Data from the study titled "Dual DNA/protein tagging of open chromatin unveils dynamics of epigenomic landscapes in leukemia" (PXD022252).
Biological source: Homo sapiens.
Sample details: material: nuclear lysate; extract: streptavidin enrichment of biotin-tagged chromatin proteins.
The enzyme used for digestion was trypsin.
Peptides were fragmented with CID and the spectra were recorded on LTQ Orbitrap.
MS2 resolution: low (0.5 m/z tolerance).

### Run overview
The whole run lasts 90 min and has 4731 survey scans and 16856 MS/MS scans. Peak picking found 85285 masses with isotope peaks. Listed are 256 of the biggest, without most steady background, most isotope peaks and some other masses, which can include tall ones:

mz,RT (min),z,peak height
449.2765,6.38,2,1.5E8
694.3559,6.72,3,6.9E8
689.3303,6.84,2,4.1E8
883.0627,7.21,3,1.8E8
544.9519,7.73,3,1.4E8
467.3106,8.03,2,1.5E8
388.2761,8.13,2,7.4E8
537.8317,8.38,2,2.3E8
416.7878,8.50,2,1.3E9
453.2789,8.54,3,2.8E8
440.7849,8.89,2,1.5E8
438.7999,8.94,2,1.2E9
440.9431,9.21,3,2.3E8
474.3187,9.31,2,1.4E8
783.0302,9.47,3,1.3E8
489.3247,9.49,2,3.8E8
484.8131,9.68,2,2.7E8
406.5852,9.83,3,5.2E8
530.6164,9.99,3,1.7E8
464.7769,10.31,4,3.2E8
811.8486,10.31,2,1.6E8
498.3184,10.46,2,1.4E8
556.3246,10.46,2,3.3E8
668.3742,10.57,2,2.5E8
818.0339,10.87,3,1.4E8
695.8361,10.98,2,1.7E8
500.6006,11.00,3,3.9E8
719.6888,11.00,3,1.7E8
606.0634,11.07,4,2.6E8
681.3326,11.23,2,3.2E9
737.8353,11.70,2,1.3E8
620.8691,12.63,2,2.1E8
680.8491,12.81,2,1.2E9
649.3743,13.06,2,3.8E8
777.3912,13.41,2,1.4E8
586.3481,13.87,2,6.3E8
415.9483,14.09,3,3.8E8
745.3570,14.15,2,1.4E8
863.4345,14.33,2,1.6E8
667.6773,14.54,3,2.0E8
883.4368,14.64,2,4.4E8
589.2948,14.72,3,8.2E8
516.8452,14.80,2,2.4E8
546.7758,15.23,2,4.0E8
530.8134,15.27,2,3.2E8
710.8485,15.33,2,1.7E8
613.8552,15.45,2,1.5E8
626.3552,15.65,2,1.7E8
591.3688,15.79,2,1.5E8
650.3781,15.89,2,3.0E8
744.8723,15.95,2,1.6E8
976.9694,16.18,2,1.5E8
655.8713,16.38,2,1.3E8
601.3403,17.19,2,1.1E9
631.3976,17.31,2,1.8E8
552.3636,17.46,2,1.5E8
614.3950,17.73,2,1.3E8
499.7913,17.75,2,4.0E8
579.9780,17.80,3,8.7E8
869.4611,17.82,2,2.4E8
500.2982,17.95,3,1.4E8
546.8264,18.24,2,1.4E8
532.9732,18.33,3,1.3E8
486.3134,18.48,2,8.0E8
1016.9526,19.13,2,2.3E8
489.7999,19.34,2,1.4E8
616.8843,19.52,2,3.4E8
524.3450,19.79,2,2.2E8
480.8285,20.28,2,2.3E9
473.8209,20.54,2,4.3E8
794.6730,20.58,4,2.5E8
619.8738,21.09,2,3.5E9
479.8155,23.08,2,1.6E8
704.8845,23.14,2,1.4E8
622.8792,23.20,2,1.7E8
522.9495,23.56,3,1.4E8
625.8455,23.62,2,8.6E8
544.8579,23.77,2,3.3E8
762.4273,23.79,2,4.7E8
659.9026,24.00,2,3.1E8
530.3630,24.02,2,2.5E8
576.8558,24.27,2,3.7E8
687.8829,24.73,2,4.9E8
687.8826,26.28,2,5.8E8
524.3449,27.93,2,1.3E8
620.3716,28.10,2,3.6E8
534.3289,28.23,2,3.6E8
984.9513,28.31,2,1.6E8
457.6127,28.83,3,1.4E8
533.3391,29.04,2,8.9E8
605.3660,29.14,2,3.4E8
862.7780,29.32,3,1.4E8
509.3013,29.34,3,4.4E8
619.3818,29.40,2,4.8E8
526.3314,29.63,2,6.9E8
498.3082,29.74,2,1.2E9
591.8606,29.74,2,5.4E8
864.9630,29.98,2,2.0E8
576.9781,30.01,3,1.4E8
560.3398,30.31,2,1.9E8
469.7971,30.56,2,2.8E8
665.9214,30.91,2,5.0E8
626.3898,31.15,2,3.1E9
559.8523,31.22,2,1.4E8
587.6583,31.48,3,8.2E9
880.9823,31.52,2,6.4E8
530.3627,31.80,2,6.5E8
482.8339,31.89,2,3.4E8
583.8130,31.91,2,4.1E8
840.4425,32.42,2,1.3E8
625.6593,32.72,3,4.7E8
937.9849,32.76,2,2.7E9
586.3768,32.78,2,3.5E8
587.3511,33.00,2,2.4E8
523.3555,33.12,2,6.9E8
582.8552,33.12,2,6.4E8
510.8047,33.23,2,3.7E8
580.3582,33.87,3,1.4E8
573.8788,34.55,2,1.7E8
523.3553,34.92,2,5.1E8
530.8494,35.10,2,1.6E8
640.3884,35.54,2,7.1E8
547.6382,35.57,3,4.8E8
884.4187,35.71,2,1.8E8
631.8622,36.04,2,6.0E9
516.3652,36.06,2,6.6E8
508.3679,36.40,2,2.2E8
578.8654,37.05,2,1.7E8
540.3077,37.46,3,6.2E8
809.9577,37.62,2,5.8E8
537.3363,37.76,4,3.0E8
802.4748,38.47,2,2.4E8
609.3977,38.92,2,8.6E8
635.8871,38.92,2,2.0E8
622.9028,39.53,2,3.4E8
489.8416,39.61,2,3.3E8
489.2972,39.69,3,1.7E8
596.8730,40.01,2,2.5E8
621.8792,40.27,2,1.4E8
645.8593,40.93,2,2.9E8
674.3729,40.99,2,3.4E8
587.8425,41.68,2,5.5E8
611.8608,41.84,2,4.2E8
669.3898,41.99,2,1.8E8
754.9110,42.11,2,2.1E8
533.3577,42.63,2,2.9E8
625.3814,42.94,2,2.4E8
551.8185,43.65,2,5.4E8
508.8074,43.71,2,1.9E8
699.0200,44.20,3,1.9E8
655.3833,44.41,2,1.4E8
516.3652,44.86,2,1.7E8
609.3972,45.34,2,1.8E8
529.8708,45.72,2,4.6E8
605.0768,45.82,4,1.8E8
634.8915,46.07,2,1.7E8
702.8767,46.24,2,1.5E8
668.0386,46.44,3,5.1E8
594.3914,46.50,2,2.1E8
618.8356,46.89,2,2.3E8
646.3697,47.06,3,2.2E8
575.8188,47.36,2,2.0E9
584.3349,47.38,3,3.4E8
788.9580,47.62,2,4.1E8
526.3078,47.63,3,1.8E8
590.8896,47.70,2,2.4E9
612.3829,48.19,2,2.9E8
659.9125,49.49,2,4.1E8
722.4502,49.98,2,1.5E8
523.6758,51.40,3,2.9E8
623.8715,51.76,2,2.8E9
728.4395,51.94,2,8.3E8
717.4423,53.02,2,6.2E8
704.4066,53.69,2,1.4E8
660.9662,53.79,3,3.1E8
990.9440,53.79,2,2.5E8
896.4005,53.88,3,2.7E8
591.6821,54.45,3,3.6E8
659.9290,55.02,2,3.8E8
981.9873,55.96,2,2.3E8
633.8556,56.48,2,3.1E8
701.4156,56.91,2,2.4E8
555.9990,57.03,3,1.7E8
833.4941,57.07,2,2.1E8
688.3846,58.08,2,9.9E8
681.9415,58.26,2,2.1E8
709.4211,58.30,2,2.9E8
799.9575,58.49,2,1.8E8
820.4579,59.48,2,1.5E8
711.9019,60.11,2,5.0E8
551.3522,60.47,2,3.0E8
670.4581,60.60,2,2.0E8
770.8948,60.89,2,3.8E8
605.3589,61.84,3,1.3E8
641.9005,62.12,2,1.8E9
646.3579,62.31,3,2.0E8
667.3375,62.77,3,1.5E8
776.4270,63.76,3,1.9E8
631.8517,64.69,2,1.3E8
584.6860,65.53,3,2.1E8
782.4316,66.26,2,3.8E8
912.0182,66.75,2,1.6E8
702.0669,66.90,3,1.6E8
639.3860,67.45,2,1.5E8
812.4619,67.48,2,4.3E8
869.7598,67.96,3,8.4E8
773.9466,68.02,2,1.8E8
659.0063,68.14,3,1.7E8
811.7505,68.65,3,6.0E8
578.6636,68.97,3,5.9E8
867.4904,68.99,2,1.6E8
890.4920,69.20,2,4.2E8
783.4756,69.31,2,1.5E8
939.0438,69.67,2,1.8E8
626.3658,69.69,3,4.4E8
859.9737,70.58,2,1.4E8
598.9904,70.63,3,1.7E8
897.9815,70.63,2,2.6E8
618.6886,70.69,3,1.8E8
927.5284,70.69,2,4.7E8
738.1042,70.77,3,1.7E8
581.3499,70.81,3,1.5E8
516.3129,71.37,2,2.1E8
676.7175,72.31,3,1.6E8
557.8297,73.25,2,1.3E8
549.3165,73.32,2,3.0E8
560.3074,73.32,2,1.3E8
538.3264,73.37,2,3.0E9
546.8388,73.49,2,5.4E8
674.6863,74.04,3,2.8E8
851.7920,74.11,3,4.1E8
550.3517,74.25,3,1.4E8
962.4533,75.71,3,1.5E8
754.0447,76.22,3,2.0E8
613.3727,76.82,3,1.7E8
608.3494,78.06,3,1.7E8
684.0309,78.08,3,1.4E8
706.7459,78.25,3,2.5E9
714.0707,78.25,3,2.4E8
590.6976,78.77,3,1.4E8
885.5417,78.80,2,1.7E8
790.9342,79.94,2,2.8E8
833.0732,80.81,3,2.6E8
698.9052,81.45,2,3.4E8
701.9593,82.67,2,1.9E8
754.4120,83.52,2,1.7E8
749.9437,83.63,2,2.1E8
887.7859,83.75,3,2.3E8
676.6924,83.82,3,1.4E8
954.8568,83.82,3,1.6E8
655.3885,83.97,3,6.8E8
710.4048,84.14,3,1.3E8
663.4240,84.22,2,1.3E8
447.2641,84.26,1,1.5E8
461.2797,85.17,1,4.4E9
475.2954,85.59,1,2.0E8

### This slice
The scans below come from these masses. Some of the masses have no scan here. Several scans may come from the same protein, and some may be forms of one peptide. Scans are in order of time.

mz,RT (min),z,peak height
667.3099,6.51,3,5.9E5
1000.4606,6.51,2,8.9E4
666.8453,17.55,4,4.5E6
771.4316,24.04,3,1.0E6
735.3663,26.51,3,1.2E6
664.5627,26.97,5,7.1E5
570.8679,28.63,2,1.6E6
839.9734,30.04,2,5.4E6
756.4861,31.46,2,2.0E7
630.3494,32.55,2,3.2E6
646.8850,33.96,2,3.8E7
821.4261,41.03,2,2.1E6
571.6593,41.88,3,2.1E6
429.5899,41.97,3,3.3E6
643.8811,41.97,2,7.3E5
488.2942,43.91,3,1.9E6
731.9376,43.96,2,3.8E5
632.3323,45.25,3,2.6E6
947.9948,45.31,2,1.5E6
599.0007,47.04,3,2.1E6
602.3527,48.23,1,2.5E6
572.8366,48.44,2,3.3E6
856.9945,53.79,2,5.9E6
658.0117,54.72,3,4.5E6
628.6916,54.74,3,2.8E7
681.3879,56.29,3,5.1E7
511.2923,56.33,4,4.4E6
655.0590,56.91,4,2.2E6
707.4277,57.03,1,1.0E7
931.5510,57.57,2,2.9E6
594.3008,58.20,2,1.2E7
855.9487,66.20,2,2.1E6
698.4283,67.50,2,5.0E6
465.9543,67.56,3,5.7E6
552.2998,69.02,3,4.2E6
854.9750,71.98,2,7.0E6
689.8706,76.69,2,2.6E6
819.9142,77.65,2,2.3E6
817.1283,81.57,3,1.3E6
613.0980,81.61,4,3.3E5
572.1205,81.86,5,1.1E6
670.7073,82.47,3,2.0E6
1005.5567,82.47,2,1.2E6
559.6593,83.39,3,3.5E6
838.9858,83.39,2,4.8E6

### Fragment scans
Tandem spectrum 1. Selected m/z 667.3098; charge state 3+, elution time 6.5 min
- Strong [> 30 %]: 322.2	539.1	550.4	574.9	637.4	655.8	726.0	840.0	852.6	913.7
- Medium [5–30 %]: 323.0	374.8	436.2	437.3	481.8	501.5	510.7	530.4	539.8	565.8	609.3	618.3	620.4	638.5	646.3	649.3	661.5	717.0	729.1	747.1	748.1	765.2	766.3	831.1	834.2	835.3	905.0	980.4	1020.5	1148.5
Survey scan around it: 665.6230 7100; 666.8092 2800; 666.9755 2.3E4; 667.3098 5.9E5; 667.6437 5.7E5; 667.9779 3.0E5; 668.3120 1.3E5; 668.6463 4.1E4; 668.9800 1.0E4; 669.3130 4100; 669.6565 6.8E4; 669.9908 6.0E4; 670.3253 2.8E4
Match: [TMT6plex]-DTEATSGEGASQSNNFR
Match probability: 0.99
Labelled peaks:
- y2, 322.2
- y3, 436.2
- y4, 550.4
- y5, 637.4
- y6, 765.2
- y7, 852.6
- y9, 980.4
- b4, 646.3
- b8, 1020.5
- b8^2, 510.7
- b9^2, 539.1
- b10, 1148.5
- b10^2, 574.9
- b13^2, 726.0
- b15^2, 840.0
- b16^2, 913.7
- y5-NH3, 620.4
- y7-NH3, 835.3
- y9-H2O^2, 481.8
- b9-H2O^2, 530.4
- b10-H2O^2, 565.8
- b11-H2O^2, 609.3
- b13-H2O^2, 717.0
- b15-H2O^2, 831.1
- b6 or y7-H2O, 834.2
- precursor-H2O^3, 661.5
- y5 iso1, 638.5
- y6 iso1, 766.3

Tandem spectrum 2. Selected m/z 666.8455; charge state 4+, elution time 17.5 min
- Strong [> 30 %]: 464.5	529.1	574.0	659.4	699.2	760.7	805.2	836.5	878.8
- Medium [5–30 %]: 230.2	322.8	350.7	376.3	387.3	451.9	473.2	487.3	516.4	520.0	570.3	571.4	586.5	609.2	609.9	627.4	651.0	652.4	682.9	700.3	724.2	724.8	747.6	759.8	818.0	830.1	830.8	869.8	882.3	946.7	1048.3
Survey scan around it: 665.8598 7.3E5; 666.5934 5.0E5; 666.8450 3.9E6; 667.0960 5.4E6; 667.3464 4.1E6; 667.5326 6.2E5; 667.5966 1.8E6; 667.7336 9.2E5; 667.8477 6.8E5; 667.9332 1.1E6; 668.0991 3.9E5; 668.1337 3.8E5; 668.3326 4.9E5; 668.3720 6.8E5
Match: [TMT6plex]-REEEEEDAFEDEK[TMT6plex]PPK[TMT6plex]
Match probability: 0.99
Labelled peaks:
- y1, 376.3
- y2, 473.2
- y3, 570.3
- y4^2, 464.5
- y5^2, 529.1
- y6^2, 586.5
- y7^2, 651.0
- y8^2, 724.8
- y9^2, 759.8
- y11^2, 882.3
- y12^2, 946.7
- b3^2, 322.8
- b4^2, 387.3
- b5^2, 451.9
- b6^2, 516.4
- b7^2, 574.0
- b8^2, 609.2
- b9^2, 682.9
- b10^2, 747.6
- b11^2, 805.2
- b12^2, 869.8
- b13^2, 1048.3
- b13^3, 699.2
- b3-NH3, 627.4
- a2, 487.3
- y3 iso1, 571.4

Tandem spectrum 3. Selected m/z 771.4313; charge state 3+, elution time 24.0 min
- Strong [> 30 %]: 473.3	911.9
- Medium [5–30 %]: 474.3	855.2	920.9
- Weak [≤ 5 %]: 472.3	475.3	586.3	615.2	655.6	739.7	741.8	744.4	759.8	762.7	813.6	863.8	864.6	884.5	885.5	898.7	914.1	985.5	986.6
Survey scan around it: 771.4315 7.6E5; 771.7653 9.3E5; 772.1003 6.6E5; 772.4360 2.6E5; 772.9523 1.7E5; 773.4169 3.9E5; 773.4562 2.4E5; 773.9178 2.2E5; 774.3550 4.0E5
Match: [TMT6plex]-AATAAPTATPAAQESGTIPK[TMT6plex]
Match probability: 0.85
Labelled peaks:
- b5, 615.2
- b8, 884.5
- b9, 985.5
- y2 or b3, 473.3
- y17^2 or b18^2, 920.9
- b8 iso1, 885.5

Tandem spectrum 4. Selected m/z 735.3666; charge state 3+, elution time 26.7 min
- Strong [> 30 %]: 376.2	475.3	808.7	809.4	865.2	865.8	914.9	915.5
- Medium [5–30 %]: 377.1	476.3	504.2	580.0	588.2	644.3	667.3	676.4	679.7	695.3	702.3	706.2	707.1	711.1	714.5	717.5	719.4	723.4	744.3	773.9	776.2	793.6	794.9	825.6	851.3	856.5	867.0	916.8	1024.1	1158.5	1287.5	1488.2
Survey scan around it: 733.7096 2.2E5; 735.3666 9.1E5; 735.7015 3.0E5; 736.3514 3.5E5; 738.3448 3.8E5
Match: NGTSGSDSPGQAVEAEEIVK[TMT6plex]
Match probability: 0.90
Labelled peaks:
- y1, 376.2
- y2, 475.3
- y3, 588.2
- y4, 717.5
- y13^2, 793.6
- b6, 504.2
- b8, 706.2
- b13, 1158.5
- b13^2, 580.0
- b14, 1287.5
- b14^2, 644.3
- b15^2, 679.7
- b16^2, 744.3
- b17^2, 808.7
- b18^2, 865.8
- b19^2, 914.9
- b18-H2O^2, 856.5
- y1 iso1, 377.1
- y2 iso1, 476.3
- b8 iso1, 707.1

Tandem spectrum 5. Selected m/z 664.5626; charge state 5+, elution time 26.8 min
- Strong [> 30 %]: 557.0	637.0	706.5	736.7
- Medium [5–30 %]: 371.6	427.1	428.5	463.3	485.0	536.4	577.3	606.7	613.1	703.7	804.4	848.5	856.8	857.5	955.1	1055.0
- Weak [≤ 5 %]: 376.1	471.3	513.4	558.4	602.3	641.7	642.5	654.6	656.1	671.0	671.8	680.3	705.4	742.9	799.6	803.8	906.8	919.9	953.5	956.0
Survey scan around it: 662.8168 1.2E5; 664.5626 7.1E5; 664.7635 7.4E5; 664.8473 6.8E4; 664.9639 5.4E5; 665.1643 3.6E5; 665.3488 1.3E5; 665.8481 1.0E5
Match: [TMT6plex]-GK[TMT6plex]PNIGQEQPVDDAAEVPQREPEK[TMT6plex]
Match probability: 0.99
Labelled peaks:
- y3, 602.3
- y7^2, 557.0
- y8^2, 606.7
- y9^2, 671.0
- y12^2, 799.6
- y15^3, 637.0
- b4^2, 428.5
- b6^2, 513.4
- b16^2, 1055.0

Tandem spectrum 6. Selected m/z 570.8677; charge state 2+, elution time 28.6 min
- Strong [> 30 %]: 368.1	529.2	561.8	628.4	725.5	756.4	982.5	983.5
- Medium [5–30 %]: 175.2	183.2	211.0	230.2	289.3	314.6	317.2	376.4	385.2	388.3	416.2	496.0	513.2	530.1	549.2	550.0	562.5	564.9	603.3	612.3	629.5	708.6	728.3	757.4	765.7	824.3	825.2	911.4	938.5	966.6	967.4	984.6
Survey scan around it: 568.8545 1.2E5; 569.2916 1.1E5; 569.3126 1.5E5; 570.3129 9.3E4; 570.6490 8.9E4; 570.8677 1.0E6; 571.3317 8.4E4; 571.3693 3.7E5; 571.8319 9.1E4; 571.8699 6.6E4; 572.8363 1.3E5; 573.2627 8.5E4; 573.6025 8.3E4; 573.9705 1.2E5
Match: [TMT6plex]-SVLVQPLR
Match probability: 0.99
Labelled peaks:
- y1, 175.2
- y3, 385.2
- y4, 513.2
- y5, 612.3
- y6, 725.5
- y7, 824.3
- b1, 317.2
- b2, 416.2
- b3, 529.2
- b4, 628.4
- b5, 756.4
- b7, 966.6
- y3-NH3, 368.1
- y6-NH3, 708.6
- a1, 289.3
- a2, 388.3
- a5, 728.3
- precursor-H2O^2, 561.8
- b3 iso1, 530.1
- b4 iso1, 629.5
- b5 iso1, 757.4
- y7 iso1, 825.2
- b7 iso1, 967.4

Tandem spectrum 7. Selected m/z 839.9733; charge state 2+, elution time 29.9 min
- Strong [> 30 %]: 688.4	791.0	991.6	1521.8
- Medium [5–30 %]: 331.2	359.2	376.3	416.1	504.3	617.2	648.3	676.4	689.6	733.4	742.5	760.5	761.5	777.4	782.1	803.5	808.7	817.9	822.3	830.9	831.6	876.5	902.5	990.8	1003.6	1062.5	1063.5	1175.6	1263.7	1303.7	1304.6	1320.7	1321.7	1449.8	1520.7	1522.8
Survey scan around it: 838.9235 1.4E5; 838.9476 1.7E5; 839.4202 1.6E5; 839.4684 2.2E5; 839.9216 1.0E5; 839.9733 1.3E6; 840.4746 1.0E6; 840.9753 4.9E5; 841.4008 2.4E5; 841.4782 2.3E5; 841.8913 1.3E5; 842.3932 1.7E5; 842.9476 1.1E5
Match: [TMT6plex]-EGPYTVDAIQK[TMT6plex]
Match probability: 0.99
Labelled peaks:
- y1, 376.3
- y2, 504.3
- y4, 688.4
- y5, 803.5
- y6, 902.5
- y7, 1003.6
- y9, 1263.7
- y10, 1320.7
- b1, 359.2
- b2, 416.1
- b4, 676.4
- b5, 777.4
- b6, 876.5
- b7, 991.6
- b8, 1062.5
- b9, 1175.6
- b10, 1303.7
- b5-NH3, 760.5
- a1, 331.2
- a4, 648.3
- precursor-H2O^2, 830.9
- y4 iso1, 689.6
- b8 iso1, 1063.5
- b10 iso1, 1304.6
- y10 iso1, 1321.7

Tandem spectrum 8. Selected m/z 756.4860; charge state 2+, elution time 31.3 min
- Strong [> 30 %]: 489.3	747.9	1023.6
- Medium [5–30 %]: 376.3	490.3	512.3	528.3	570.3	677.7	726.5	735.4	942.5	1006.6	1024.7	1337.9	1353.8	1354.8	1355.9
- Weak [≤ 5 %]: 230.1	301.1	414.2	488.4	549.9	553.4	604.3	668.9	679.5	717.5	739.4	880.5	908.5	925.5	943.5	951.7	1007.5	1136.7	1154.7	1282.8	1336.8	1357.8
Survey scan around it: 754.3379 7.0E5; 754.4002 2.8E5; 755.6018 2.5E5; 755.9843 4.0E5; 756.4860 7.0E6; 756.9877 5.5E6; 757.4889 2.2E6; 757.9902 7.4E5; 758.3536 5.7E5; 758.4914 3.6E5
Match: [TMT6plex]-AIRPQIDLK[TMT6plex]
Match probability: 0.99
Labelled peaks:
- y1, 376.3
- y2, 489.3
- y3, 604.3
- y4, 717.5
- y6, 942.5
- b1, 301.1
- b3, 570.3
- b6, 908.5
- b7, 1023.6
- b7^2, 512.3
- b8, 1136.7
- y6-NH3, 925.5
- b3-NH3, 553.4
- b7-NH3, 1006.6
- y2 iso1, 490.3
- y6 iso1, 943.5
- b7-NH3 iso1, 1007.5
- b7 iso1, 1024.7

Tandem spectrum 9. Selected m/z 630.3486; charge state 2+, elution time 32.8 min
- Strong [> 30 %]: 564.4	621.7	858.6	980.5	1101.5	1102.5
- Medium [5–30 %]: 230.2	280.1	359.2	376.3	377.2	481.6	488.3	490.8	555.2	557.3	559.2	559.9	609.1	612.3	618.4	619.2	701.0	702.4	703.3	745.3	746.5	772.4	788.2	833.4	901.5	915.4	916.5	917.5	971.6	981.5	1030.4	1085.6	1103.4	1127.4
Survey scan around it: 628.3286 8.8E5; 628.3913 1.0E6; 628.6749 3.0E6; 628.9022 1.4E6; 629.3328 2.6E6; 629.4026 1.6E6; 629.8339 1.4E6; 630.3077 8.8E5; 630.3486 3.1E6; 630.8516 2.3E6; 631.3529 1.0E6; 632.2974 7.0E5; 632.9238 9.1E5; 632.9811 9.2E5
Match: [TMT6plex]-EEAWLLNR
Match probability: 0.99
Labelled peaks:
- y6, 772.4
- y7, 901.5
- b1, 359.2
- b2, 488.3
- b3, 559.2
- b4, 745.3
- b5, 858.6
- b6, 971.6
- b7, 1085.6
- precursor-H2O^2, 621.7
- b4 iso1, 746.5

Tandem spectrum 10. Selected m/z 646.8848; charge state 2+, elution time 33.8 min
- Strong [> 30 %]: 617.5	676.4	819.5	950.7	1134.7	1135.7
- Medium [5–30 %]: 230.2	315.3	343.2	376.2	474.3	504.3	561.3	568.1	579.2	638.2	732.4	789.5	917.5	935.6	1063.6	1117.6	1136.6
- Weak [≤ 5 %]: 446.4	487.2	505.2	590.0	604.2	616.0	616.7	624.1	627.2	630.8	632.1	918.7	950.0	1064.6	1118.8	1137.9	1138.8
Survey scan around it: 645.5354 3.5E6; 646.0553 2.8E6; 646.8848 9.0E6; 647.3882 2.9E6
Match: [TMT6plex]-LMSDLQK[TMT6plex]
Match probability: 0.99
Labelled peaks:
- y1, 376.2
- y2, 504.3
- y3, 617.5
- y4, 732.4
- y5, 819.5
- y6, 950.7
- b1, 343.2
- b2, 474.3
- b3, 561.3
- b4, 676.4
- b5, 789.5
- b6, 917.5
- y2-NH3, 487.2
- a1, 315.3
- a2, 446.4
- precursor-H2O^2, 638.2
- y2 iso1, 505.2
- b6 iso1, 918.7

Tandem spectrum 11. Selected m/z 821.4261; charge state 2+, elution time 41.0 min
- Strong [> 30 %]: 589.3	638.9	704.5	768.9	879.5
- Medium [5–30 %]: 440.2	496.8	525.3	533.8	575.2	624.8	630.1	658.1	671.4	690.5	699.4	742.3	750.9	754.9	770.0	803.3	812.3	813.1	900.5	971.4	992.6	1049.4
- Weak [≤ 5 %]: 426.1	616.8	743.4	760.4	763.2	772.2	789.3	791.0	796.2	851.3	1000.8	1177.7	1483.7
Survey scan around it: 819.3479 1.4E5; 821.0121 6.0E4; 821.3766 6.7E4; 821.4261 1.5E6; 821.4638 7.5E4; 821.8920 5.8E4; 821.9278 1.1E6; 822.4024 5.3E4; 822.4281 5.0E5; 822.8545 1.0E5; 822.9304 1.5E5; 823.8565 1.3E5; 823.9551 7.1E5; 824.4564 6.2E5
Match: [TMT6plex]-AQLEAHLGQVMES
Match probability: 0.99
Labelled peaks:
- y7, 763.2
- y8, 900.5
- y9, 971.4
- b4, 671.4
- b5, 742.3
- b6, 879.5
- b6^2, 440.2
- b7, 992.6
- b7^2, 496.8
- b8, 1049.4
- b9, 1177.7
- b9^2, 589.3
- b10^2, 638.9
- b11^2, 704.5
- b12^2, 768.9
- y5-H2O, 575.2
- b3-NH3, 525.3
- precursor-H2O^2, 812.3
- b5 iso1, 743.4

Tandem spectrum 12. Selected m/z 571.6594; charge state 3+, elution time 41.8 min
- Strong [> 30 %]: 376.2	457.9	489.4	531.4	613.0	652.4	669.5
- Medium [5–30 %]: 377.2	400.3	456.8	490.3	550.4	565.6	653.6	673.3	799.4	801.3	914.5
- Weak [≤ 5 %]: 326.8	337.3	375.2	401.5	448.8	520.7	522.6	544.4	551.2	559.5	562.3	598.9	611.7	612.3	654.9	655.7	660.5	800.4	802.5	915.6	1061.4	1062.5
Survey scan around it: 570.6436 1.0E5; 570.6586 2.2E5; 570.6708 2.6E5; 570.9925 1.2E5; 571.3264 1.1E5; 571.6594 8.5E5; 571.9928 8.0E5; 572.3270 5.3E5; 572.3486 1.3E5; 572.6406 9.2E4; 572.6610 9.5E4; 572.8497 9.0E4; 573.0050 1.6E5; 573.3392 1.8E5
Match: [TMT6plex]-SAGVEQLM[Oxidation]YIK[TMT6plex]
Match probability: 0.99
Labelled peaks:
- y1, 376.2
- y2, 489.4
- y3, 652.4
- y3^2, 326.8
- y4, 799.4
- y4^2, 400.3
- y5^2, 456.8
- y6^2, 520.7
- b4, 544.4
- b5, 673.3
- b5^2, 337.3
- b6, 801.3
- b7, 914.5
- b7^2, 457.9
- b8, 1061.4
- b8^2, 531.4
- b9^2, 613.0
- b10^2, 669.5
- b10-H2O^2, 660.5
- y1 iso1, 377.2
- y2 iso1, 490.3
- y4 iso1, 800.4
- b6 iso1, 802.5
- b7 iso1, 915.6
- b8 iso1, 1062.5

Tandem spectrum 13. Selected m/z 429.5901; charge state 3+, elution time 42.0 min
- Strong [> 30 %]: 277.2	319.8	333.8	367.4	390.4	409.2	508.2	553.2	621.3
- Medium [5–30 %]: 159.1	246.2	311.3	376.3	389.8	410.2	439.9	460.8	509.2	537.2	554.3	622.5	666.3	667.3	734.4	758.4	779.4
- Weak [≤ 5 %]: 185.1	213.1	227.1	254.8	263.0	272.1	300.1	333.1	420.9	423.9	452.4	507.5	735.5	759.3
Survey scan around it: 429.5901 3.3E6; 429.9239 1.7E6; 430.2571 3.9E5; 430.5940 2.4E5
Match: [TMT6plex]-HWLLVYAR
Match probability: 0.99
Labelled peaks:
- y2, 246.2
- y3, 409.2
- y4, 508.2
- y4^2, 254.8
- y5, 621.3
- y5^2, 311.3
- y6, 734.4
- y7^2, 460.8
- b2, 553.2
- b2^2, 277.2
- b3, 666.3
- b3^2, 333.8
- b4, 779.4
- b4^2, 390.4
- b5^2, 439.9
- immonium W, 159.1
- y3 iso1, 410.2
- y4 iso1, 509.2
- b2 iso1, 554.3
- y5 iso1, 622.5
- b3 iso1, 667.3
- y6 iso1, 735.5

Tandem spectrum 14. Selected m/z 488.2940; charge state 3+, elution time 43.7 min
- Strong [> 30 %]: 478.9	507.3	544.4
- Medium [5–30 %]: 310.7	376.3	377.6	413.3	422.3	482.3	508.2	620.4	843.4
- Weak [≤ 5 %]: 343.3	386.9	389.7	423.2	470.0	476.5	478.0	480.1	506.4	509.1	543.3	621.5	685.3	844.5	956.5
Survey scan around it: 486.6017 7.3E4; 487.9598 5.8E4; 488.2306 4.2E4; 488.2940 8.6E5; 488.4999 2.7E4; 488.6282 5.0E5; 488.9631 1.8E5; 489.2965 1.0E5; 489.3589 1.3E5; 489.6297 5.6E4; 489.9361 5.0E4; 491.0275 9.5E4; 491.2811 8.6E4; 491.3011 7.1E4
Match: [TMT6plex]-DIVQSAIMK[TMT6plex]
Match probability: 0.99
Labelled peaks:
- y1, 376.3
- y2, 507.3
- y3, 620.4
- y3^2, 310.7
- b4, 685.3
- b5^2, 386.9
- b6, 843.4
- b6^2, 422.3
- b7, 956.5
- b7^2, 478.9
- b8^2, 544.4
- b5-H2O^2, 377.6
- b6-H2O^2, 413.3
- precursor-H2O^3, 482.3
- y2 iso1, 508.2
- y3 iso1, 621.5
- b6 iso1, 844.5

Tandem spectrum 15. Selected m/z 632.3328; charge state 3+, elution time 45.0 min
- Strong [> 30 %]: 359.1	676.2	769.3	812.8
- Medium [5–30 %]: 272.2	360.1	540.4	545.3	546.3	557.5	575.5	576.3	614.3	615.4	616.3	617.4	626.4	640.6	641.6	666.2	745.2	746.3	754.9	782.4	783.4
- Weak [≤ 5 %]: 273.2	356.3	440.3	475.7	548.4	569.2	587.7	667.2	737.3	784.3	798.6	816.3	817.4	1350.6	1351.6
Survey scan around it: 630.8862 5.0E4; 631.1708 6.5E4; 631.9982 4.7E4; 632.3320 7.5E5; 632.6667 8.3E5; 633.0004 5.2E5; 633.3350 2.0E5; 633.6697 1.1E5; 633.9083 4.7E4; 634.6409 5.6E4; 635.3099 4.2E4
Match: [TMT6plex]-PSSIPAPAEAEAWSPR
Match probability: 0.99
Labelled peaks:
- y2, 272.2
- y3, 359.1
- y4, 545.3
- y5, 616.3
- y6, 745.2
- y7, 816.3
- y10^2, 557.5
- b4, 614.3
- b5^2, 356.3
- b6, 782.4
- b7^2, 440.3
- b8^2, 475.7
- b9^2, 540.4
- b10^2, 576.3
- b11^2, 640.6
- b12, 1350.6
- b12^2, 676.2
- b13^2, 769.3
- b14^2, 812.8
- y10-H2O^2, 548.4
- precursor-H2O^3, 626.4
- y3 iso1, 360.1
- y4 iso1, 546.3
- b4 iso1, 615.4
- y6 iso1, 746.3
- b6 iso1, 783.4
- y7 iso1, 817.4

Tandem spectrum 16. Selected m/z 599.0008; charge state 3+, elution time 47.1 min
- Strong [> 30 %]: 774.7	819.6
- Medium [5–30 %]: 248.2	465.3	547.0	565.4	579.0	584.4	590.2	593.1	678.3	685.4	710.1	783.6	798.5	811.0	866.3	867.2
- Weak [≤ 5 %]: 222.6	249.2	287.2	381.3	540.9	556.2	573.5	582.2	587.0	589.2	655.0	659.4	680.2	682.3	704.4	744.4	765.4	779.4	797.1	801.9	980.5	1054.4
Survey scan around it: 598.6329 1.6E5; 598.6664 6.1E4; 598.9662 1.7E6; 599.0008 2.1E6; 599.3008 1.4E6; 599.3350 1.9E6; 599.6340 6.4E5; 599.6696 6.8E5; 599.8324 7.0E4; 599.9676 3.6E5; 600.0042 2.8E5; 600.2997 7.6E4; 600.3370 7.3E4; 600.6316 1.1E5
Match: [TMT6plex]-FTSLTGGSLEELRR
Match probability: 0.99
Labelled peaks:
- y3^2, 222.6
- y4, 573.5
- y4^2, 287.2
- y12^2, 659.4
- y13^2, 710.1
- b3, 565.4
- b4, 678.3
- b5, 779.4
- b8, 980.5
- b13^2, 811.0
- y4-NH3, 556.2
- y5-NH3, 685.4
- y6-NH3, 798.5
- precursor-H2O^3, 593.1

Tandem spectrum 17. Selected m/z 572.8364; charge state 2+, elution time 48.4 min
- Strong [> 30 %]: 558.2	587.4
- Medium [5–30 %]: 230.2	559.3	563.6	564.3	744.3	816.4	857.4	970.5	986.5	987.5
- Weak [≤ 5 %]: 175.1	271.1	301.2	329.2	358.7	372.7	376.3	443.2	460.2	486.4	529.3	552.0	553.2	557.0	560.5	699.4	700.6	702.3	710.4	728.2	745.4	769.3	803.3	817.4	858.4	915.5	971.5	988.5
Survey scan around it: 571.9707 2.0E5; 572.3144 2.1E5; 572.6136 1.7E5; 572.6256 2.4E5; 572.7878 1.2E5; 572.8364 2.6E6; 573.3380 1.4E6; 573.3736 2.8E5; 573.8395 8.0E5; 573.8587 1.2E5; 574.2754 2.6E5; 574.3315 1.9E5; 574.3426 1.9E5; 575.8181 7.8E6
Match: [TMT6plex]-VNDWLLR
Match probability: 0.99
Labelled peaks:
- y1, 175.1
- y4, 587.4
- y6, 816.4
- b1, 329.2
- b2, 443.2
- b3, 558.2
- b4, 744.3
- b5, 857.4
- b6, 970.5
- y2-NH3, 271.1
- a1, 301.2
- b3 iso1, 559.3
- b4 iso1, 745.4
- y6 iso1, 817.4
- b5 iso1, 858.4
- b6 iso1, 971.5

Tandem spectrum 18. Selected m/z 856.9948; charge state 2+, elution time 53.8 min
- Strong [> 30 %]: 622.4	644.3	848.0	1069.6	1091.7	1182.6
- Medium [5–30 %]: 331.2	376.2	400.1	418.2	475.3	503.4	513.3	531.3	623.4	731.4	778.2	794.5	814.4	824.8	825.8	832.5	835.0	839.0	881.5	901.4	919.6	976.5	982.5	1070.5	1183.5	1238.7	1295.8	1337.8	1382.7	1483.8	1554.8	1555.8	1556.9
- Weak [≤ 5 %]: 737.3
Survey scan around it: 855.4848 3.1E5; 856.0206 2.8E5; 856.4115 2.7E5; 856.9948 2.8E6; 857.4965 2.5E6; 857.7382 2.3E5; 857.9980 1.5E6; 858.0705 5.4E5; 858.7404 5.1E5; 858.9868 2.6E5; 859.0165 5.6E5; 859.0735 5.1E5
Match: [TMT6plex]-TSILSTSGDFVK[TMT6plex]
Match probability: 0.99
Labelled peaks:
- y1, 376.2
- y2, 475.3
- y3, 622.4
- y4, 737.3
- y5, 794.5
- y6, 881.5
- y7, 982.5
- y8, 1069.6
- y9, 1182.6
- y10, 1295.8
- y11, 1382.7
- b1, 331.2
- b2, 418.2
- b3, 531.3
- b4, 644.3
- b5, 731.4
- b6, 832.5
- b7, 919.6
- b8, 976.5
- b9, 1091.7
- b10, 1238.7
- b11, 1337.8
- b2-H2O, 400.1
- b3-H2O, 513.3
- b6-H2O, 814.4
- b7-H2O, 901.4
- a3, 503.4
- precursor-H2O^2, 848.0
- y3 iso1, 623.4
- y8 iso1, 1070.5
- y9 iso1, 1183.5

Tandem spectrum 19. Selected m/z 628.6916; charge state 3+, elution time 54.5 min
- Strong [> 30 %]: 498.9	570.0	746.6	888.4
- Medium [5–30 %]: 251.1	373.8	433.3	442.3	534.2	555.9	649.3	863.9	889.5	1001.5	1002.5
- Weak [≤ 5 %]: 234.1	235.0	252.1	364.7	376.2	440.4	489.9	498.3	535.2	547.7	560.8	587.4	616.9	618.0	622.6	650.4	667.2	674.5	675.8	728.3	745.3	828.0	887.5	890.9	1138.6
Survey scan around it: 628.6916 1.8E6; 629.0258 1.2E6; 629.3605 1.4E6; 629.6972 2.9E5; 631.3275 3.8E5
Match: [TMT6plex]-PIFSVDIHPDGTK[TMT6plex]
Match probability: 0.99
Labelled peaks:
- y1, 376.2
- y3, 534.2
- y5^2, 373.8
- y6^2, 442.3
- y7^2, 498.9
- b3, 587.4
- b6, 888.4
- b7, 1001.5
- b8, 1138.6
- b8^2, 570.0
- b10^2, 675.8
- y5-H2O, 728.3
- precursor-H2O^3, 622.6
- y3 iso1, 535.2
- b6 iso1, 889.5
- b7 iso1, 1002.5

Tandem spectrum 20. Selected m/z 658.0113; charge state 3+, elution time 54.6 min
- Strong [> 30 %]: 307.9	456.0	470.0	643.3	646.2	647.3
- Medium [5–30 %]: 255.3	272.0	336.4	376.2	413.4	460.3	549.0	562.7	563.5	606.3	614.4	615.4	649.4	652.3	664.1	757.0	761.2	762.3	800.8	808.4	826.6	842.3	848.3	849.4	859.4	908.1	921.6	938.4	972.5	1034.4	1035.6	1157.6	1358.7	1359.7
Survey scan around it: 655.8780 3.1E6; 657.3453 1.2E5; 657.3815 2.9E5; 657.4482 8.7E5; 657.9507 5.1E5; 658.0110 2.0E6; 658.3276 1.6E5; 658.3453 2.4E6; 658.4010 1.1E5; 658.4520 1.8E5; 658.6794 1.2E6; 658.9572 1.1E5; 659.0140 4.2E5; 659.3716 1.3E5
Match: [TMT6plex]-RLDGPGIWSDWSTPR
Match probability: 0.99
Labelled peaks:
- y2, 272.0
- y4, 460.3
- y5, 646.2
- y6, 761.2
- y7, 848.3
- y8, 1034.4
- y12, 1358.7
- b3, 614.4
- b3^2, 307.9
- b4^2, 336.4
- b6^2, 413.4
- b7, 938.4
- b7^2, 470.0
- b8^2, 562.7
- b9^2, 606.3
- b10^2, 664.1
- b11^2, 757.0
- b12^2, 800.8
- b6-NH3, 808.4
- a4, 643.3
- precursor-H2O^3, 652.3
- y5 iso1, 647.3
- y7 iso1, 849.4
- y8 iso1, 1035.6

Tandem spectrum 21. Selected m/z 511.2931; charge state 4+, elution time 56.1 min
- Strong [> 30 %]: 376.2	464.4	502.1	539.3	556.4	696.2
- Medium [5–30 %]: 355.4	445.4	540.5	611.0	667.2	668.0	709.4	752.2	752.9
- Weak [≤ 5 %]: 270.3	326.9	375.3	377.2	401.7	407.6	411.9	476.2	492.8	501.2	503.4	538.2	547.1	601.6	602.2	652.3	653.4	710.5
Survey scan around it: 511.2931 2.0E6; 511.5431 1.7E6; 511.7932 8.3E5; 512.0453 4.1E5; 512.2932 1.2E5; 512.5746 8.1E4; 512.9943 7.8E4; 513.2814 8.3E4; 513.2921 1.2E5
Match: [TMT6plex]-HMDQPLPTAIGLYK[TMT6plex]
Match probability: 0.90
Labelled peaks:
- y1, 376.2
- y2, 539.3
- y2^2, 270.3
- y3, 652.3
- y3^2, 326.9
- y4, 709.4
- y4^2, 355.4
- b6^2, 476.2
- b9^2, 611.0
- b10^2, 667.2
- b11^2, 696.2
- b12^2, 752.9
- y1 iso1, 377.2
- y2 iso1, 540.5
- y3 iso1, 653.4
- y4 iso1, 710.5

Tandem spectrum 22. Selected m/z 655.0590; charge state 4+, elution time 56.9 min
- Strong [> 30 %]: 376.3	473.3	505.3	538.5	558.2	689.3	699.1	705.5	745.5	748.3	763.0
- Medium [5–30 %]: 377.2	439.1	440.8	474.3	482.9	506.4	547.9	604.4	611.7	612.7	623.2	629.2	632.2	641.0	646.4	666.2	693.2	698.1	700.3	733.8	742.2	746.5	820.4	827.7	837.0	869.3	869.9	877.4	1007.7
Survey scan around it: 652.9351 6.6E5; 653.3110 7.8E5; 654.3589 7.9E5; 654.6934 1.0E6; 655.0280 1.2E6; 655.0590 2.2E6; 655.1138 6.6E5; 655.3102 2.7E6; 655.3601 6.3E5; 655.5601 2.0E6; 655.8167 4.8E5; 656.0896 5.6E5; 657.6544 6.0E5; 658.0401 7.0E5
Match: [TMT6plex]-GAEAFGDSEEDGEDVFEVEK[TMT6plex]
Match probability: 0.99
Labelled peaks:
- y1, 376.3
- y2, 505.3
- y3, 604.4
- y5^2, 440.8
- y9^2, 641.0
- y11^2, 763.0
- y12^2, 827.7
- b4, 558.2
- b7, 877.4
- b15^2, 869.9
- b17^2, 1007.7
- b12^2 or y10^2, 698.1
- y1 iso1, 377.2
- y2 iso1, 506.4

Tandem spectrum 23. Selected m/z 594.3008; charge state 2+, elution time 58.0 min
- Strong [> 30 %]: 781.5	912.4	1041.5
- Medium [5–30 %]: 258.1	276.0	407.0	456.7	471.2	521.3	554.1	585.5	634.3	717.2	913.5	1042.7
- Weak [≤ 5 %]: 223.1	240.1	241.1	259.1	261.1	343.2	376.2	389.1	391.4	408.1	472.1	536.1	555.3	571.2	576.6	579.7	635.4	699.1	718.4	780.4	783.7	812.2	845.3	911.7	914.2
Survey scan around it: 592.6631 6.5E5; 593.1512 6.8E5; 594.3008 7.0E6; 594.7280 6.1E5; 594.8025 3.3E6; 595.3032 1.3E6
Match: [TMT6plex]-LQYFMEQ
Match probability: 0.99
Labelled peaks:
- y2, 276.0
- y3, 407.0
- y4, 554.1
- y5, 717.2
- y6, 845.3
- b1, 343.2
- b2, 471.2
- b3, 634.3
- b4, 781.5
- b5, 912.4
- b6, 1041.5
- y2-H2O, 258.1
- y3-H2O, 389.1
- precursor-H2O^2, 585.5
- y3 iso1, 408.1
- b2 iso1, 472.1
- y4 iso1, 555.3
- b3 iso1, 635.4
- b5 iso1, 913.5
- b6 iso1, 1042.7

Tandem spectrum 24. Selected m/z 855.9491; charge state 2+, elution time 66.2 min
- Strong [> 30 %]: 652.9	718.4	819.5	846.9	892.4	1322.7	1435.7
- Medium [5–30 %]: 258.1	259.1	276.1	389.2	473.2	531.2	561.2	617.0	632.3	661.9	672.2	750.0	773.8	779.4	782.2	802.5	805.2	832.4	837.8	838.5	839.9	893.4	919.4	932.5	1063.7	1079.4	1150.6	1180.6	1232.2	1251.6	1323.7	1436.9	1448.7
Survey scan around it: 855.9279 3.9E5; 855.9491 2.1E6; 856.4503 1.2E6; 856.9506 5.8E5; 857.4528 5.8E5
Match: [TMT6plex]-MAVTFIGNSTAIQE
Match probability: 0.99
Labelled peaks:
- y2, 276.1
- y3, 389.2
- y5, 561.2
- y8, 819.5
- y9, 932.5
- y10, 1079.4
- y11, 1180.6
- b3, 531.2
- b4, 632.3
- b5, 779.4
- b6, 892.4
- b8, 1063.7
- b9, 1150.6
- b10, 1251.6
- b11, 1322.7
- b12, 1435.7
- y2-H2O, 258.1
- y8-NH3, 802.5
- precursor-H2O^2, 846.9
- b6 iso1, 893.4
- b11 iso1, 1323.7
- b12 iso1, 1436.9

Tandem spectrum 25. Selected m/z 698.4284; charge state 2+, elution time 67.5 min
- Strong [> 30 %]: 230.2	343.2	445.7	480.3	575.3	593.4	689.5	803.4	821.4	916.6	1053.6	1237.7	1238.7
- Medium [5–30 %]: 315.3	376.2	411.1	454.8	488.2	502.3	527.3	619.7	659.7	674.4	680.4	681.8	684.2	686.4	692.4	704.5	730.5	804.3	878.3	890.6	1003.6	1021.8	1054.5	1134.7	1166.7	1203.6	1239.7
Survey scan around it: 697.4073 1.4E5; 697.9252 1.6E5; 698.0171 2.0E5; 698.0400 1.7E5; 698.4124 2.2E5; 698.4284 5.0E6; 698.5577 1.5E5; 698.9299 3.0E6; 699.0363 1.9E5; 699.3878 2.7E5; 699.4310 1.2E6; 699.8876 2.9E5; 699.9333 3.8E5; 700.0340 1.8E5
Match: [TMT6plex]-LHLVESLLSR
Match probability: 0.99
Labelled peaks:
- y4, 488.2
- y5, 575.3
- y6, 704.5
- y7, 803.4
- y8, 916.6
- y9, 1053.6
- y9^2, 527.3
- b1, 343.2
- b2, 480.3
- b3, 593.4
- b4, 692.4
- b5, 821.4
- b6^2, 454.8
- b8, 1134.7
- y6-H2O, 686.4
- b4-H2O, 674.4
- b7-H2O, 1003.6
- b9-H2O, 1203.6
- a1, 315.3
- precursor-H2O^2, 689.5
- y7 iso1, 804.3
- y9 iso1, 1054.5

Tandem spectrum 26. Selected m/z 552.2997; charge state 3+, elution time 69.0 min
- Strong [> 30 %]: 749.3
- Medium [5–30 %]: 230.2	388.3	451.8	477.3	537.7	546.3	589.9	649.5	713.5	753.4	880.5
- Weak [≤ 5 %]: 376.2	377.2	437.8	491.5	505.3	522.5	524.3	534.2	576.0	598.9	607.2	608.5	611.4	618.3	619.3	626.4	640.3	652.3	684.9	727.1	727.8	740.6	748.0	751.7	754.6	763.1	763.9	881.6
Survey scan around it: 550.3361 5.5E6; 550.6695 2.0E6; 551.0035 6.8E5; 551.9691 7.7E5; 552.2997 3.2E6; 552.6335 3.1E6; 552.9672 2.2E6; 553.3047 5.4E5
Match: [TMT6plex]-GFAFVEFETK[TMT6plex] + a sodium ion in place of a proton (+21.982 Da) (site open)
Match probability: 0.40
Labelled peaks:
- y4, 753.4
- y7^2, 576.0
- b6^2, 451.8
- b8^2, 589.9
- y4 iso1, 754.6

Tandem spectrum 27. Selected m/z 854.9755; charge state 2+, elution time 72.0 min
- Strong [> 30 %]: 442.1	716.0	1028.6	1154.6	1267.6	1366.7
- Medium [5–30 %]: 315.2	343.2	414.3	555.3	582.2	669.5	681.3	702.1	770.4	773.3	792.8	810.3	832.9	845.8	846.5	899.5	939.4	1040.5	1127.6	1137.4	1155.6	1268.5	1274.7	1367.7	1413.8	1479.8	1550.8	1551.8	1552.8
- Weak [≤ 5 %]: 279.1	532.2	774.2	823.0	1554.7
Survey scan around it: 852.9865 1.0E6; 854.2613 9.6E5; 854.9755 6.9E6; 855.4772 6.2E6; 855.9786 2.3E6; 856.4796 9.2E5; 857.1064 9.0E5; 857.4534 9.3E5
Match: [TMT6plex]-LVINTEEVFRPY
Match probability: 0.99
Labelled peaks:
- y2, 279.1
- y4, 582.2
- y5, 681.3
- y6, 810.3
- y7, 939.4
- y8, 1040.5
- y9, 1154.6
- y10, 1267.6
- y11, 1366.7
- b1, 343.2
- b2, 442.1
- b3, 555.3
- b4, 669.5
- b5, 770.4
- b6, 899.5
- b7, 1028.6
- b8, 1127.6
- b9, 1274.7
- b10^2, 716.0
- y9-NH3, 1137.4
- b10-NH3, 1413.8
- a1, 315.2
- a2, 414.3
- precursor-H2O^2, 845.8
- y9 iso1, 1155.6
- y10 iso1, 1268.5
- y11 iso1, 1367.7

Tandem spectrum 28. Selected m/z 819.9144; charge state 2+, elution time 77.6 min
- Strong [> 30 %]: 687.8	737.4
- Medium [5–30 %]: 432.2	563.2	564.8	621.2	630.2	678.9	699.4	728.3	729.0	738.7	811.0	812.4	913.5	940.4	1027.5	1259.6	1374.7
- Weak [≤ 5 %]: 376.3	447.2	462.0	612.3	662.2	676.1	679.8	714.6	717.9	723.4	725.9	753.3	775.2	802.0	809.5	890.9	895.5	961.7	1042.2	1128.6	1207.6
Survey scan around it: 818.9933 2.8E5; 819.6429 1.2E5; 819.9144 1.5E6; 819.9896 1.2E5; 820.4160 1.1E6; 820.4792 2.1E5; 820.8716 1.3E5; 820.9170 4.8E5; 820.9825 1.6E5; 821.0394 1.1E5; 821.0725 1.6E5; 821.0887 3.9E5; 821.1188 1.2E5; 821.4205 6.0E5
Match: [TMT6plex]-SDPGLLTNTMDVF
Match probability: 0.99
Labelled peaks:
- y5, 612.3
- y8, 940.4
- y11, 1207.6
- b2, 432.2
- b5, 699.4
- b6, 812.4
- b7, 913.5
- b8, 1027.5
- b9, 1128.6
- b10, 1259.6
- b11, 1374.7
- y7-H2O, 809.5
- b7-H2O, 895.5
- precursor-H2O^2, 811.0

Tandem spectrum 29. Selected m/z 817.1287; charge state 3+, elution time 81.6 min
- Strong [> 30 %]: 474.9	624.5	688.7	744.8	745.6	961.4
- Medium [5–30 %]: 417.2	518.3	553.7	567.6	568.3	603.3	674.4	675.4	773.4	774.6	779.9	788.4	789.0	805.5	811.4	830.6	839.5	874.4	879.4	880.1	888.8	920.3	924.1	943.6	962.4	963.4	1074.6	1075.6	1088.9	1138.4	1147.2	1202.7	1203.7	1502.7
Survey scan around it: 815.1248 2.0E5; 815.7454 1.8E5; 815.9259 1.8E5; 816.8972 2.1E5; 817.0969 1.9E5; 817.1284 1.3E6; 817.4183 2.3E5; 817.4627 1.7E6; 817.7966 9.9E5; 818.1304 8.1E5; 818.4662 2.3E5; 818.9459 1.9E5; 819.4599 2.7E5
Match: [TMT6plex]-K[TMT6plex]MDDSVLQLSTVASELVR
Match probability: 0.99
Labelled peaks:
- y5, 603.3
- y6, 674.4
- y7, 773.4
- y8, 874.4
- y9, 961.4
- y10, 1074.6
- y11, 1202.7
- b3^2, 417.2
- b4^2, 474.9
- b5^2, 518.3
- b6^2, 568.3
- b7^2, 624.5
- b8^2, 688.7
- b9^2, 744.8
- b10^2, 788.4
- b11^2, 839.5
- b12^2, 888.8
- b13^2, 924.1
- b16^2, 1088.9
- b17^2, 1138.4
- b12-H2O^2, 879.4
- a3, 805.5
- b10-NH3^2 or b10-H2O^2, 779.9
- precursor-H2O^3, 811.4
- y6 iso1, 675.4
- y7 iso1, 774.6
- y10 iso1, 1075.6
- y11 iso1, 1203.7

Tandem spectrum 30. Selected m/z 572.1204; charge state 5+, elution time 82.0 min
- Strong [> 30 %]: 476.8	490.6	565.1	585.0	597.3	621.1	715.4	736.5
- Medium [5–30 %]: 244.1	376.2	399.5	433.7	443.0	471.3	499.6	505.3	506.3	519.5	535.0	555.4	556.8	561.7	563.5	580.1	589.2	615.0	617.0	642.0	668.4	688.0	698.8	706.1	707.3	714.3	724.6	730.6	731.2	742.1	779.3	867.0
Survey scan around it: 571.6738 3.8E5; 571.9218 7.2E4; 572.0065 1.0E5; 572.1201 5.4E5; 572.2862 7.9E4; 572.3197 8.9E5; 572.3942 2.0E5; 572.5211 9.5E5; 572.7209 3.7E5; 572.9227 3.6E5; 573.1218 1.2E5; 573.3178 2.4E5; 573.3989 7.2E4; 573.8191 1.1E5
Match: [TMT6plex]-VLLIESLATMEPDSRPELQEK[TMT6plex]
Match probability: 0.99
Labelled peaks:
- y1, 376.2
- y2, 505.3
- y7^2, 565.1
- y10^2, 714.3
- y10^3, 476.8
- y12^3, 563.5
- y13^3, 597.3
- y14^3, 621.1
- y17^3, 730.6
- b3, 555.4
- b4, 668.4
- b6^2, 443.0
- b8^2, 535.0
- b11^2, 715.4
- b10-H2O^2, 642.0
- y2 iso1, 506.3

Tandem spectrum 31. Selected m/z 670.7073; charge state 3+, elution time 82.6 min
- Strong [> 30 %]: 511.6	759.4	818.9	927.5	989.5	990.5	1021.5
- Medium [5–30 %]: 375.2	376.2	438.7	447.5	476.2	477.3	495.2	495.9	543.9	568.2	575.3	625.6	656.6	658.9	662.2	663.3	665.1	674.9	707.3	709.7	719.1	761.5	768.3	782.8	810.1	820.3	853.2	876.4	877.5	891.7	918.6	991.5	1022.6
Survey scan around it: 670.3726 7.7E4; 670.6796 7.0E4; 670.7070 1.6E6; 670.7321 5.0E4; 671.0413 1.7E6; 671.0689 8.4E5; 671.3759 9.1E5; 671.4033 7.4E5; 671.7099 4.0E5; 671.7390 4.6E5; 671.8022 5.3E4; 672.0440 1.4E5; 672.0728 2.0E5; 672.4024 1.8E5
Match: [TMT6plex]-LQEFELPYVSVTSLR
Match probability: 0.99
Labelled peaks:
- y3, 375.2
- y4, 476.2
- y5, 575.3
- y6, 662.2
- y9, 1021.5
- y9^2, 511.6
- y10^2, 568.2
- b5, 876.4
- b5^2, 438.7
- b6, 989.5
- b7^2, 543.9
- b8^2, 625.6
- b9^2, 674.9
- b12^2, 818.9
- b14^2, 918.6
- y7 or y13-H2O^2, 761.5
- y4 iso1, 477.3
- y6 iso1, 663.3
- b5 iso1, 877.5
- b6 iso1, 990.5
- y9 iso1, 1022.6

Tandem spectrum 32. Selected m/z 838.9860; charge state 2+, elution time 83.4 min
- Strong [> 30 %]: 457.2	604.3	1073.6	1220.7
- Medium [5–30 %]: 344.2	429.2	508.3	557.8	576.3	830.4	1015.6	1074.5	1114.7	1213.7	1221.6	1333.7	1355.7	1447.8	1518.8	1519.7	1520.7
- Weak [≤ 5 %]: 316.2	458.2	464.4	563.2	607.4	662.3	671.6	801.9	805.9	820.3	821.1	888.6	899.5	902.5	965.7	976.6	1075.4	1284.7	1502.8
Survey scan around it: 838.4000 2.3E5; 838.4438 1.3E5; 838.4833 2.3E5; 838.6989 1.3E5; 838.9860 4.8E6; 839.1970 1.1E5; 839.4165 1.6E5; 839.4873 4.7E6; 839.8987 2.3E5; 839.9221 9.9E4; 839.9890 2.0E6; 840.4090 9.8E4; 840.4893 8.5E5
Match: [TMT6plex]-NLFPSNLVVAAFR
Match probability: 0.99
Labelled peaks:
- y4, 464.4
- y5, 563.2
- y6, 662.3
- y9, 976.6
- y10, 1073.6
- y11, 1220.7
- y12, 1333.7
- b1, 344.2
- b2, 457.2
- b3, 604.3
- b6, 902.5
- b7, 1015.6
- b8, 1114.7
- b9, 1213.7
- b10, 1284.7
- b11, 1355.7
- b12, 1502.8
- a1, 316.2
- a2, 429.2
- a3, 576.3
- b2 iso1, 458.2
- y10 iso1, 1074.5
- y11 iso1, 1221.6

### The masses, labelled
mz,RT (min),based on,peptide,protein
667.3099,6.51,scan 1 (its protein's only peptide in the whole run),[TMT6plex]-DTEATSGEGASQSNNFR,ZNF618 (rests on one peptide)
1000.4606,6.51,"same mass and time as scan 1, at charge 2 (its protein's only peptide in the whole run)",[TMT6plex]-DTEATSGEGASQSNNFR,ZNF618 (rests on one peptide)
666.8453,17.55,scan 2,[TMT6plex]-REEEEEDAFEDEK[TMT6plex]PPK[TMT6plex],XPC
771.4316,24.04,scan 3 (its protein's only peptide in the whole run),[TMT6plex]-AATAAPTATPAAQESGTIPK[TMT6plex],AGPS (rests on one peptide)
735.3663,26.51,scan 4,NGTSGSDSPGQAVEAEEIVK[TMT6plex],CTDSPL2
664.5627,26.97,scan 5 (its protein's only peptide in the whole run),[TMT6plex]-GK[TMT6plex]PNIGQEQPVDDAAEVPQREPEK[TMT6plex],OS9 (rests on one peptide)
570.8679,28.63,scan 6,[TMT6plex]-SVLVQPLR,LARP4
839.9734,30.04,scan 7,[TMT6plex]-EGPYTVDAIQK[TMT6plex],DMD
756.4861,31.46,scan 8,[TMT6plex]-AIRPQIDLK[TMT6plex],PRKDC
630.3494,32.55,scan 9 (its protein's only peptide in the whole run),[TMT6plex]-EEAWLLNR,CEP131 (rests on one peptide)
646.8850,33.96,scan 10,[TMT6plex]-LMSDLQK[TMT6plex],PUM3
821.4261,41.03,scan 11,[TMT6plex]-AQLEAHLGQVMES,GOLGA2
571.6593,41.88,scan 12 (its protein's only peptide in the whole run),[TMT6plex]-SAGVEQLM[Oxidation]YIK[TMT6plex],FAM50A (rests on one peptide)
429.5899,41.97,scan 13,[TMT6plex]-HWLLVYAR,HIRA
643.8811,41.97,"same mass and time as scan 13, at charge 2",[TMT6plex]-HWLLVYAR,HIRA
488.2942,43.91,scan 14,[TMT6plex]-DIVQSAIMK[TMT6plex],NBAS
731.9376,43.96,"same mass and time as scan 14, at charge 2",[TMT6plex]-DIVQSAIMK[TMT6plex],NBAS
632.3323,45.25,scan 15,[TMT6plex]-PSSIPAPAEAEAWSPR,IRAK1
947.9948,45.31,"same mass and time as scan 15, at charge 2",[TMT6plex]-PSSIPAPAEAEAWSPR,IRAK1
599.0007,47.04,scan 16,[TMT6plex]-FTSLTGGSLEELRR,PRKDC
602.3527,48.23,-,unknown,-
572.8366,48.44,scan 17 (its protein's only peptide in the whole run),[TMT6plex]-VNDWLLR,DLG5 (rests on one peptide)
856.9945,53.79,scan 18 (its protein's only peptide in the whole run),[TMT6plex]-TSILSTSGDFVK[TMT6plex],BARD1 (rests on one peptide)
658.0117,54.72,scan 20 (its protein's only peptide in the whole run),[TMT6plex]-RLDGPGIWSDWSTPR,LEPR (rests on one peptide)
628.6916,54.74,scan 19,[TMT6plex]-PIFSVDIHPDGTK[TMT6plex],HIRA
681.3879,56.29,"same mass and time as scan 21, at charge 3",[TMT6plex]-HMDQPLPTAIGLYK[TMT6plex],XPC
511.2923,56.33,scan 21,[TMT6plex]-HMDQPLPTAIGLYK[TMT6plex],XPC
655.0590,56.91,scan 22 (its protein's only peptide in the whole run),[TMT6plex]-GAEAFGDSEEDGEDVFEVEK[TMT6plex],MPHOSPH8 (rests on one peptide)
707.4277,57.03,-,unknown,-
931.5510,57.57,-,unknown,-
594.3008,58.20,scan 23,[TMT6plex]-LQYFMEQ,PRKDC
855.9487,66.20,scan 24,[TMT6plex]-MAVTFIGNSTAIQE,TUBB
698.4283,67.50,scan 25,[TMT6plex]-LHLVESLLSR,ECPAS
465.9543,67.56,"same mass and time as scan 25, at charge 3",[TMT6plex]-LHLVESLLSR,ECPAS
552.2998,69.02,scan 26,"[TMT6plex]-GFAFVEFETK[TMT6plex] plus a sodium ion in place of a proton (+21.982 Da), site not determined (only a guess)","LARP7, if the peptide is right"
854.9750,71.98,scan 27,[TMT6plex]-LVINTEEVFRPY,PRKDC
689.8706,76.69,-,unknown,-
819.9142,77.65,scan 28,[TMT6plex]-SDPGLLTNTMDVF,PRKDC
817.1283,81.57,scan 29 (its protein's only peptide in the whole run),[TMT6plex]-K[TMT6plex]MDDSVLQLSTVASELVR,SNX33 (rests on one peptide)
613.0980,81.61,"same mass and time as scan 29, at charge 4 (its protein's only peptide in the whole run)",[TMT6plex]-K[TMT6plex]MDDSVLQLSTVASELVR,SNX33 (rests on one peptide)
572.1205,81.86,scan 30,[TMT6plex]-VLLIESLATMEPDSRPELQEK[TMT6plex],ECPAS
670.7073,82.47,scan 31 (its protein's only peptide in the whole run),[TMT6plex]-LQEFELPYVSVTSLR,SNX17 (rests on one peptide)
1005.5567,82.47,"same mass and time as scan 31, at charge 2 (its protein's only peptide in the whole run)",[TMT6plex]-LQEFELPYVSVTSLR,SNX17 (rests on one peptide)
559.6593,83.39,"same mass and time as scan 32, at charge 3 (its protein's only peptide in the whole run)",[TMT6plex]-NLFPSNLVVAAFR,SLC1A4 (rests on one peptide)
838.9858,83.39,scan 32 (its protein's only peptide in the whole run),[TMT6plex]-NLFPSNLVVAAFR,SLC1A4 (rests on one peptide)

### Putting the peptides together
- Scans 2 and 21: 2 peptides of DNA repair protein complementing XP-C cells (XPC, Q01831). These scans cover residues 29-44 and 629-642 of its 940 residues.
- Scans 8, 16, 23, 27 and 28: 5 peptides of DNA-dependent protein kinase catalytic subunit (PRKDC, P78527). These scans cover residues 255-263, 338-344, 1699-1712, 2149-2160 and 3993-4005 of its 4128 residues.
- Scans 13 and 19: 2 peptides of Protein HIRA (HIRA, P54198). These scans cover residues 15-27 and 937-944 of its 1017 residues.
- Scans 25 and 30: 2 peptides of Proteasome adapter and scaffold protein ECM29 (ECPAS, Q5VYK3). These scans cover residues 838-847 and 1813-1833 of its 1845 residues.